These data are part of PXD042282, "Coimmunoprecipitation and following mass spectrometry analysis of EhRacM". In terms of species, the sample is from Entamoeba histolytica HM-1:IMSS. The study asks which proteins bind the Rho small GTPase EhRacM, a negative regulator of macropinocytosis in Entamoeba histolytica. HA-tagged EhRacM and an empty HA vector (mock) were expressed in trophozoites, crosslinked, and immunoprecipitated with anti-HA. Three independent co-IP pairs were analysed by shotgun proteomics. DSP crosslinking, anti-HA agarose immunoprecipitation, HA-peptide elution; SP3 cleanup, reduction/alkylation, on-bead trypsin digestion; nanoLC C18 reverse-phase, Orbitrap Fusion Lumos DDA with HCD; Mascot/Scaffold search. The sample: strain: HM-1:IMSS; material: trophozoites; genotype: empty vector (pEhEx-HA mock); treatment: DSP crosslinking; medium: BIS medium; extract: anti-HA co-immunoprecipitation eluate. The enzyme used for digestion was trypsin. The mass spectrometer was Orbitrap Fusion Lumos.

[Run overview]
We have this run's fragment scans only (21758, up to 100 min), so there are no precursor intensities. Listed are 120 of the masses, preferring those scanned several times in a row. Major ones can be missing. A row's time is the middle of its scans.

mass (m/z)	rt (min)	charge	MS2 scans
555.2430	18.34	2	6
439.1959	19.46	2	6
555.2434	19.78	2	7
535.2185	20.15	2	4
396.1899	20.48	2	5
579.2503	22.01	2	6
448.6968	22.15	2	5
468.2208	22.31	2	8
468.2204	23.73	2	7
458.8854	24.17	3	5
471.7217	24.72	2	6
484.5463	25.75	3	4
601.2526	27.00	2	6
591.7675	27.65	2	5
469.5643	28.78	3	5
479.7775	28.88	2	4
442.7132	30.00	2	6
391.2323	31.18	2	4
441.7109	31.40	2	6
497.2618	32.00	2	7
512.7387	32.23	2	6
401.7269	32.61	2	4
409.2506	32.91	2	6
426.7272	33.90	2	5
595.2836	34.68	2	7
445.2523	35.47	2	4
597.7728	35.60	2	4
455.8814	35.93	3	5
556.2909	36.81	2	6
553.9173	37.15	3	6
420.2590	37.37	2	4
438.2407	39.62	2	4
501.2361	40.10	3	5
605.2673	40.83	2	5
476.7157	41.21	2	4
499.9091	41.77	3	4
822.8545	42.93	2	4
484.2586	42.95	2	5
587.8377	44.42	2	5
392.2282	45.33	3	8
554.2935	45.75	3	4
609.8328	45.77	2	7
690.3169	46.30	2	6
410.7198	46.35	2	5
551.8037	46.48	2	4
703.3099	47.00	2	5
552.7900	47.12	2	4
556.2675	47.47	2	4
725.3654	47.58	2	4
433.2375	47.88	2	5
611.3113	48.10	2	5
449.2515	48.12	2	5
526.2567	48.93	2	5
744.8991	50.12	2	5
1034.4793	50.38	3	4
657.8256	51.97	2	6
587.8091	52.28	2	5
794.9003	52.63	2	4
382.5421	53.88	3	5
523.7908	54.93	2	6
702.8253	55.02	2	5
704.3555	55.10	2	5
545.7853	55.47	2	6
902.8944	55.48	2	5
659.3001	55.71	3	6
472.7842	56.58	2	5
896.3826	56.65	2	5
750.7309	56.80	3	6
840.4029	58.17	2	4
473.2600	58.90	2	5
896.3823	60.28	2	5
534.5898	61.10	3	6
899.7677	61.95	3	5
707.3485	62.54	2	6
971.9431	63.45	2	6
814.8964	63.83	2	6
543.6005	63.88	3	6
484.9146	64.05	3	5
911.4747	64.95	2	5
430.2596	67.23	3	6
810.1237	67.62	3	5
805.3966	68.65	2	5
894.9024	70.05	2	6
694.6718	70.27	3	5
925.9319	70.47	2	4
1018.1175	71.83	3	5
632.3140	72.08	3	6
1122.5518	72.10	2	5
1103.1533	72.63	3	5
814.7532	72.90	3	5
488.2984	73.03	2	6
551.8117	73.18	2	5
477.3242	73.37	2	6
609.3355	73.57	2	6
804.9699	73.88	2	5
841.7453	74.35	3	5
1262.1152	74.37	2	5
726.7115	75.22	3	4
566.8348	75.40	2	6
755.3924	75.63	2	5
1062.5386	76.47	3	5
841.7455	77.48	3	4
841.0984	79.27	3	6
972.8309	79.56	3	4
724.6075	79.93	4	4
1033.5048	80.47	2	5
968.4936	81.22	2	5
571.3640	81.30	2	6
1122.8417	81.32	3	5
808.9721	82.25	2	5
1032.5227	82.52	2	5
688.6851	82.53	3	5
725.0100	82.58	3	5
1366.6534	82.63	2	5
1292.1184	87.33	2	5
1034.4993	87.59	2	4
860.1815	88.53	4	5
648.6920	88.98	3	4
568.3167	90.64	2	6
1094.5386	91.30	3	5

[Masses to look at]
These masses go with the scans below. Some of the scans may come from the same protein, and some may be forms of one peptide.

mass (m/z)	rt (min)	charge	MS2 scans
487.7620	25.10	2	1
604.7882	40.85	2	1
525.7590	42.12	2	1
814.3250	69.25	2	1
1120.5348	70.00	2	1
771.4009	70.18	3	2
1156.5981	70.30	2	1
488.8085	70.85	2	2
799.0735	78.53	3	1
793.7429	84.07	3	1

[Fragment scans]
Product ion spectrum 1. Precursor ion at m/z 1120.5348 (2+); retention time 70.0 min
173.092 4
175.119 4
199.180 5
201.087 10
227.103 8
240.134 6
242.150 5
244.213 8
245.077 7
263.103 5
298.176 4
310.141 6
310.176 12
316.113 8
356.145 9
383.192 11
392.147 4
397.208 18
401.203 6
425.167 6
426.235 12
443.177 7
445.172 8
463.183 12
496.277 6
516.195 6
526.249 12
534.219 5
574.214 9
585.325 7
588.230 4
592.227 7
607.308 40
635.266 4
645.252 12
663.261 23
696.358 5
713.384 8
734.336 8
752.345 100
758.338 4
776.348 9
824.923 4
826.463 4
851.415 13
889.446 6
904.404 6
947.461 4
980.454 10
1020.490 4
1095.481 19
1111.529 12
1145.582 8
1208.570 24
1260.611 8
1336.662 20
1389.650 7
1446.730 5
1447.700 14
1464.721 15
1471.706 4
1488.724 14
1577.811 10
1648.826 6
Sequence: EAFDEAIQKLDEVPEESYK
Posterior probability: 0.99
Peak identities:
y6 752.345
y10 1208.570
b6 663.261
y11 1336.662
y9 1095.481
y3 397.208
y12 1464.721
y12-NH3 1447.700
b13 1488.724
y7 851.415
precursor-H2O 2+ 1111.529
b4 463.183
b6-H2O 645.252
y2 310.176
y4 526.249
y13 1577.811
y8 980.454
b2 201.087
int PEE 356.145
b7 776.348
b5-H2O 574.214
int PE 227.103
b4-H2O 445.172
b10 1145.582
int DEA 316.113
b11 1260.611
y6-H2O 734.336
b12 1389.650
int PEES 443.177
b5 592.227
int DE 245.077
y14 1648.826
y15 2+ 889.446
b8 904.404
int IQ 242.150
int FD 263.103
b7-H2O 758.338
int FDE 392.147
y14 2+ 824.923
b13-NH3 1471.706
y17 2+ 1020.490
a2 173.092
a6 635.266

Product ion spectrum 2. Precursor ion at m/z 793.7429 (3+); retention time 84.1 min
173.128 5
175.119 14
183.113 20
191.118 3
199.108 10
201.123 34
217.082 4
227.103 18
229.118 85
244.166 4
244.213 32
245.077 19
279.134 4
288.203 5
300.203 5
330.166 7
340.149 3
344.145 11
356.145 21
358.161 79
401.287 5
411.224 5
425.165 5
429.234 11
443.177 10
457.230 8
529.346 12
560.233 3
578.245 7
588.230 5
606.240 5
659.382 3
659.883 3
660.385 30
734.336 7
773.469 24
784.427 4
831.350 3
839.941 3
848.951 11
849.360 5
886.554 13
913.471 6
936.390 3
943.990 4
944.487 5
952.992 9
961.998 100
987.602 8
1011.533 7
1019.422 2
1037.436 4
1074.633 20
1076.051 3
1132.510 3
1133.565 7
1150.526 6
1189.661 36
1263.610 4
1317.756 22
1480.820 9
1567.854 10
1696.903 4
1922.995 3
Sequence: LDEVPEESYKDSTLIMQLLR
Posterior probability: 0.99
Peak identities:
y16 2+ 961.998
b2 229.118
b3 358.161
y10 1189.661
a2 201.123
y5 660.385
y6 773.469
y11 1317.756
int PEE 356.145
y9 1074.633
int DE 245.077
int PE 227.103
y1 175.119
y7 886.554
y4 529.346
y14 2+ 848.951
int DEV 344.145
a4 429.234
y13 1567.854
int PEES 443.177
int PE-CO 199.108
y12 1480.820
y16-H2O 2+ 952.992
y8 987.602
b4 457.230
a3 330.166
y19 2+ 1133.565
y17 2+ 1011.533
int PEESYK 734.336
y15 2+ 913.471
int PEESY 606.240
y2 288.203
y3 401.287
y14 1696.903
y13 2+ 784.427
int ES 217.082
y18 2+ 1076.051
y14-H2O 2+ 839.941
b3-H2O 340.149
y11 2+ isotope 659.883
y11 2+ 659.382
y16 1922.995

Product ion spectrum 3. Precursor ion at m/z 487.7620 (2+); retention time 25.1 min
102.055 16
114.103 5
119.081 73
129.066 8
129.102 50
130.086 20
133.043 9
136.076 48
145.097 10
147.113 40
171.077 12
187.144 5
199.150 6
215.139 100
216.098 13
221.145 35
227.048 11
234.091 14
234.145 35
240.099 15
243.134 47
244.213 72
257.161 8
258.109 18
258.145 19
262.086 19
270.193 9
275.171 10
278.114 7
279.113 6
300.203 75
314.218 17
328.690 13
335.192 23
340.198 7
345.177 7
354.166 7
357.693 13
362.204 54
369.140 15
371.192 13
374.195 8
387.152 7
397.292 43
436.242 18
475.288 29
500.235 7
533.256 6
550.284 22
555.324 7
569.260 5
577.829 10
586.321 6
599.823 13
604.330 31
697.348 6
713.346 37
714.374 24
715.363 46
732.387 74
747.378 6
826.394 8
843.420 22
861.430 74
Sequence: IEQELSQK
Posterior probability: 0.99
Peak identities:
a2 215.139
y7 861.430
y6 732.387
y3 362.204
y1-H2O 129.102
b2 243.134
y6-NH3 715.363
y1 147.113
y5 604.330
y4 475.288
y6-H2O 714.374
y7-H2O 843.420
y1-NH3 130.086
y2-NH3 258.145
int EQ 258.109
immonium E 102.055
int EQ-H2O 240.099
int EQE-H2O 369.140
int SQ 216.098
y6-H2O 2+ 357.693
b3 371.192
y2 275.171
y2-H2O 257.161
int EQE 387.152
b3-NH3 354.166
b4 500.235
y3-NH3 345.177
y5-H2O 586.321

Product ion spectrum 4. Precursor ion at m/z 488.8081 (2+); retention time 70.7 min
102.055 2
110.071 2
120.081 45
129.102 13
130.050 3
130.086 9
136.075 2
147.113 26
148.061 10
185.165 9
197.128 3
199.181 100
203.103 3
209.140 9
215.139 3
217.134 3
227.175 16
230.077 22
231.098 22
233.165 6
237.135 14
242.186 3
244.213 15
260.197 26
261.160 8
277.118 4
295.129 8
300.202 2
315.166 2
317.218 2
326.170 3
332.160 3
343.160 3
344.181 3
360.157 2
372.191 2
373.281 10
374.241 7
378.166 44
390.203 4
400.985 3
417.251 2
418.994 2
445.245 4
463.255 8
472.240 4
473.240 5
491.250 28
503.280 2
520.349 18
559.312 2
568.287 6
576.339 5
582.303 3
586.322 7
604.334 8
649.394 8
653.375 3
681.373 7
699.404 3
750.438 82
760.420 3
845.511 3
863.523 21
Sequence: IITEFLLK
Posterior probability: 0.99
Peak identities:
a2 199.181
y6 750.438
immonium F 120.081
int TEF 378.166
int ITEF 491.250
y1 147.113
y2 260.197
int TE 231.098
y7 863.523
y4 520.349
b2 227.175
y1-H2O 129.102
y3 373.281
y1-NH3 130.086
b5 604.334
y5 649.394
int FL 261.160
b5-H2O 586.322
int FLL 374.241
int FL-CO 233.165
a5 576.339
int EF 277.118
int EFL 390.203
int IT-H2O 197.128
y2-H2O 242.186
int ITE 344.181
y7-H2O 845.511
b6-H2O 699.404
int TE-CO 203.103
int IT 215.139
int ITE-H2O 326.170
int EFL-H2O 372.191
immonium E 102.055
int TEF-H2O 360.157

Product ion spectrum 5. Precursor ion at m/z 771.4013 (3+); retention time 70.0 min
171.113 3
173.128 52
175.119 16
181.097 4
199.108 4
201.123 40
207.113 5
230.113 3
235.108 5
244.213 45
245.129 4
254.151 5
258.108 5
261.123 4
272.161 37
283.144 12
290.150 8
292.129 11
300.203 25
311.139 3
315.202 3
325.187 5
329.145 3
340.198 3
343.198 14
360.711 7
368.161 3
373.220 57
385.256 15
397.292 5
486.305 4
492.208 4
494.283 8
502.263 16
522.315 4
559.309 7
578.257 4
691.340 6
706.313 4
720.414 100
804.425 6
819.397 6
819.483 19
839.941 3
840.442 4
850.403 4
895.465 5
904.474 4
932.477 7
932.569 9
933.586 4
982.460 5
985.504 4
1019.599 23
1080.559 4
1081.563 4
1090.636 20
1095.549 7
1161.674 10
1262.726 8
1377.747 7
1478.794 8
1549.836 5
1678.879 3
Sequence: SLAAYQEATDTAASLVPTHPIR
Posterior probability: 0.99
Peak identities:
y6 720.414
a2 173.128
b2 201.123
b3 272.161
y9 1019.599
y10 1090.636
y7 819.483
y1 175.119
y3 385.256
b4 343.198
int YQ 292.129
y11 1161.674
y8 932.569
y14 1478.794
y12 1262.726
y13 1377.747
y6 2+ 360.711
y15 1549.836
b4-H2O 325.187
int AY 235.108
y17-NH3 2+ 895.465
int QE 258.108
int AY-CO 207.113
b3-H2O 254.151
y4 522.315
y16 2+ isotope 840.442
int PT 199.108
y18 2+ 985.504
int PT-H2O 181.097
int AYQE 492.208
y16 2+ 839.941
int PT-CO 171.113
int QEA 329.145
y16 1678.879
int AAS 230.113
a4 315.202

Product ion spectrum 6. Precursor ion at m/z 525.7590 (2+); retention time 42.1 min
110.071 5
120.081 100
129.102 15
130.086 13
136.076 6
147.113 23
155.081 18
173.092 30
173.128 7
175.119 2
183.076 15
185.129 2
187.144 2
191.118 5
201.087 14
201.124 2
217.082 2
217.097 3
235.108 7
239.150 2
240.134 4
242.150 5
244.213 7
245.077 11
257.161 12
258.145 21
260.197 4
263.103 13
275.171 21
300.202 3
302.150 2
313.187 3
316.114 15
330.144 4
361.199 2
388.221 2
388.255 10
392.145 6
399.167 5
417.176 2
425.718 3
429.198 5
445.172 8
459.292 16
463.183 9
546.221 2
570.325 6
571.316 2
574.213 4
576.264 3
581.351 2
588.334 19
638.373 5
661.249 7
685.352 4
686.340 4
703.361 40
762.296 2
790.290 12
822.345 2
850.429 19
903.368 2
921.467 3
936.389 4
Relative to scan 1, the neutral mass is about 1189.55 Da lighter. The peaks in common include that scan's b2 and b4. Moved by the same mass, divided by the ion's charge: that scan's y11 to 147.113 (y1 here), y12 to 275.171 (y2 here), y13 to 388.255 (y3 here), y17 2+ to 425.718 (y7 2+ here).
Sequence: EAFDEAIQK
Posterior probability: 0.99
Peak identities:
immonium F 120.081
y6 703.361
a2 173.092
y1 147.113
y2 275.171
y2-NH3 258.145
y5 588.334
y7 850.429
y4 459.292
int DEA 316.114
b2-H2O 183.076
y1-H2O 129.102
b2 201.087
int FD 263.103
y1-NH3 130.086
y2-H2O 257.161
int DE 245.077
y3 388.255
b4 463.183
b4-H2O 445.172
int FD-CO 235.108
y5-H2O 570.325
int FDE 392.145
int IQ 242.150
int DEAI 429.198
b5-H2O 574.213
y6-H2O 685.352
y6-NH3 686.340
b3-H2O 330.144
y8 921.467
y7 2+ 425.718
int AIQ 313.187
int AI 185.129
int DE-CO 217.082

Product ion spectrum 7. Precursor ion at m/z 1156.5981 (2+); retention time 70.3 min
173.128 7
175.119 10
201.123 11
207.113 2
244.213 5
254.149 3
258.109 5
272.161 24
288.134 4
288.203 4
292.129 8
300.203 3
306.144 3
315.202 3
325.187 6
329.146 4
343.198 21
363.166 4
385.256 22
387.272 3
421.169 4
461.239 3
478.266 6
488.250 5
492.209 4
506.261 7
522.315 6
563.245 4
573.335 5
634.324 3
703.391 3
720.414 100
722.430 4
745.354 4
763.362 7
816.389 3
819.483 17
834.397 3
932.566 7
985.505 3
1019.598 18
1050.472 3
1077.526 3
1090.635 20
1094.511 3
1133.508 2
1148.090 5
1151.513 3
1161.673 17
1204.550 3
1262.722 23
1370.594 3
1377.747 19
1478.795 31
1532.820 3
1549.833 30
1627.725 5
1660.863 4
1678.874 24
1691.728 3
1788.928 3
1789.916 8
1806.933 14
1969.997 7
The same neutral mass as scan 5, at another charge and at about the same time. Recurring here: scan 5's y10, y11, y12, y13, y14, y15, y16 and y18 2+.
Sequence: SLAAYQEATDTAASLVPTHPIR
Posterior probability: 0.99
Peak identities:
y6 720.414
y14 1478.795
y15 1549.833
y16 1678.874
b3 272.161
y12 1262.722
y3 385.256
b4 343.198
y10 1090.635
y13 1377.747
y9 1019.598
y11 1161.673
y7 819.483
y17 1806.933
b2 201.123
y1 175.119
y17-NH3 1789.916
int YQ 292.129
y8 932.566
y18 1969.997
b7 763.362
b5 506.261
a2 173.128
y4 522.315
b4-H2O 325.187
a5 478.266
b5-H2O 488.250
precursor-NH3 2+ 1148.090
int QE 258.109
b7-H2O 745.354
int AYQ 363.166
int QEA 329.146
int YQE 421.169
int AYQE 492.209
y2 288.203
y16-H2O 1660.863
b8 834.397
int AAY 306.144
a4 315.202
b6 634.324
y6-NH3 703.391
y17-H2O 1788.928
b12-H2O 1204.550
b10 1050.472
y18 2+ 985.505
b8-H2O 816.389
b3-H2O 254.149
b11 1151.513
b11-H2O 1133.508

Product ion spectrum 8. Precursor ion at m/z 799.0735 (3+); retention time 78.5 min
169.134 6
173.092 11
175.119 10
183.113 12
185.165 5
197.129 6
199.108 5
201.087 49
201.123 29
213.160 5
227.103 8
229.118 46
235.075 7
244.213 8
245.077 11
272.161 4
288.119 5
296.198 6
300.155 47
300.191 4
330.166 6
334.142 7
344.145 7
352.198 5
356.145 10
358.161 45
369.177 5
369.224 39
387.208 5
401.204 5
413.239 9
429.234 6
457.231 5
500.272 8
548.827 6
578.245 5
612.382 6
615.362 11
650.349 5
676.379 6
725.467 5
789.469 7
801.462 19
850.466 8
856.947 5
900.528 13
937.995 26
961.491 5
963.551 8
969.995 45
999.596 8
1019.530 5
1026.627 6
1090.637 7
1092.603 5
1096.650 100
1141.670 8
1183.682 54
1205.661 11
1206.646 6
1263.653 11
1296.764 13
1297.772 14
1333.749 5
Compared with scan 2, this peptide measures about 15.99 Da heavier. The peaks in common include scan 2's b2, b3, b4 and y1. Shifted by that mass: that scan's y5 to 676.379, y6 to 789.469, y9 to 1090.637, y10 to 1205.661, y11 to 1333.749.
Sequence: LDEVPEESYKDSTLIM(+15.99)QLLR
Posterior probability: 0.99
Peak identities:
b2 229.118
b3 358.161
y16 2+ 969.995
a2 201.123
y16-CH4SO 2+ 937.995
y10 1205.661
int PEE 356.145
y1 175.119
y6 789.469
int DEV 344.145
y9 1090.637
y5 676.379
a3 330.166
a4 429.234
y9-CH4SO 1026.627
y5-CH4SO 612.382
y14 2+ 856.947
b4 457.231
y17 2+ 1019.530
y16-NH3 2+ 961.491
y11 1333.749
y6-CH4SO 725.467
Another precursor seems to contribute: M(+15.99)SVGNELSIENLFK [z=2] - b2 235.075, b3 334.142, y5 650.349, y7 850.466, y8 963.551, y11 1263.653

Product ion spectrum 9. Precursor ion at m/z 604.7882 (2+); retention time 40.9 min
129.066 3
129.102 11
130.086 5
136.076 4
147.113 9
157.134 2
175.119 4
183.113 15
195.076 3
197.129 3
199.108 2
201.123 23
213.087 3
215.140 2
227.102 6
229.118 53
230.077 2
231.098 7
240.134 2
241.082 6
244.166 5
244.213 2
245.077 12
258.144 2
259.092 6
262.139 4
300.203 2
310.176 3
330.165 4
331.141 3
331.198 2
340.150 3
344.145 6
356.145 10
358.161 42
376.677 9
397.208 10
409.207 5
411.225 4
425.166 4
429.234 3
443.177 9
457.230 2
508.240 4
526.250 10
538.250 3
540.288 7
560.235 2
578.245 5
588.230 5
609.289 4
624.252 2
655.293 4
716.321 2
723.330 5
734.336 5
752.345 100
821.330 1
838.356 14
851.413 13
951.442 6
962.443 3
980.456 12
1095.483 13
Against scan 1, the neutral mass is about 1031.49 Da lighter. The peaks in common include that scan's y2, y3, y4, y6, y7, y8 and y9. Shifted by that mass: scan 1's b11 to 229.118 (b2 here), b12 to 358.161 (b3 here), b13 to 457.230 (b4 here).
Sequence: LDEVPEESYK
Posterior probability: 0.99
Peak identities:
y6 752.345
b2 229.118
b3 358.161
a2 201.123
y7 851.413
y9 1095.483
int DE 245.077
y8 980.456
y1-H2O 129.102
y4 526.250
int PEE 356.145
y3 397.208
y6 2+ 376.677
y1 147.113
int PEES 443.177
int PE 227.102
int DEV 344.145
y6-H2O 734.336
y1-NH3 130.086
immonium Y 136.076
a3 330.165
y5 655.293
y4-H2O 508.240
int VP 197.129
a4 429.234
y2 310.176
y8-H2O 962.443
b3-H2O 340.150
int PE-CO 199.108
b4 457.230
Another precursor seems to contribute: EEIDNAEFDK [z=2] - b2 259.092, y2 262.139, y3 409.207, y4 538.250, y5 609.289, y6 723.330, y7 838.356, y8 951.442

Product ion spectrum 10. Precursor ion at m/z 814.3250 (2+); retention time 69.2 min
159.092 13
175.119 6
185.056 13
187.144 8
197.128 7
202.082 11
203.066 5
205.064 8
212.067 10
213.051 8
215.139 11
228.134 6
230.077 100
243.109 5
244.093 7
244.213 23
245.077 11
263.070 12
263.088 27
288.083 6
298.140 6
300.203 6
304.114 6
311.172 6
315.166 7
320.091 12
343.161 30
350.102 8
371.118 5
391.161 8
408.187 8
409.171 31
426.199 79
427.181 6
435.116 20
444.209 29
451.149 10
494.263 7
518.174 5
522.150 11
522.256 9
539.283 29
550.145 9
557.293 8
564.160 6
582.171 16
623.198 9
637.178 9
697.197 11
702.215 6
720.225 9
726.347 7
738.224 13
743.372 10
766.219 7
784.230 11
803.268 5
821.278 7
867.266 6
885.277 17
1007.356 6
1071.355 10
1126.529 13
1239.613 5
Sequence: DNLTLWTSDM(+15.99)GDDE
Posterior probability: 0.99
Peak identities:
b2 230.077
b4-H2O 426.199
b3 343.161
b4 444.209
b5-H2O 539.283
y2 263.088
int DM(+15.99)GD 435.116
y8 885.277
y5 582.171
int SD-H2O 185.056
immonium W 159.092
int DM(+15.99)G 320.091
int DM(+15.99) 263.070
y6 697.197
a2 202.082
y7 784.230
int LT 215.139
y2-H2O 245.077
b6 743.372
int TSDM(+15.99) 451.149
y9 1071.355
b2-H2O 212.067
b2-NH3 213.051
int SDM(+15.99) 350.102
b5 557.293
int LT-CO 187.144
int M(+15.99)G 205.064
y8-CH4SO 821.278
a3 315.166
int LT-H2O 197.128
y7-H2O 766.219
b6-NH3 726.347
y8-H2O 867.266
y9-CH4SO 1007.356
int TSD 304.114
b4-NH3 427.181
y5-H2O 564.160
int NL 228.134
int GDD 288.083
y5-CH4SO 518.174
int SD 203.066

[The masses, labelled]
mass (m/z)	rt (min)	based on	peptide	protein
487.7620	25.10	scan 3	IEQELSQK	EHI_098280
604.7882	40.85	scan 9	LDEVPEESYK	EHI_098280
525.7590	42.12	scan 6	EAFDEAIQK	EHI_098280
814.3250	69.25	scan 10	DNLTLWTSDM(+15.99)GDDE	EHI_098280
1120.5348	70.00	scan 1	EAFDEAIQKLDEVPEESYK	EHI_098280
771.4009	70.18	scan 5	SLAAYQEATDTAASLVPTHPIR	EHI_098280
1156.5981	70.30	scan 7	SLAAYQEATDTAASLVPTHPIR	EHI_098280
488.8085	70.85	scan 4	IITEFLLK	EHI_098280
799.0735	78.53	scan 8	LDEVPEESYKDSTLIM(+15.99)QLLR	EHI_098280
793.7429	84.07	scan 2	LDEVPEESYKDSTLIMQLLR	EHI_098280

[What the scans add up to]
- Scans 1, 2, 3, 4, 5, 6, 7, 8, 9 and 10: 8 peptides of 14-3-3 protein 2 (EHI_098280, P42649). These scans cover residues 89-96, 103-110, 148-169 and 196-238 of its 238 residues.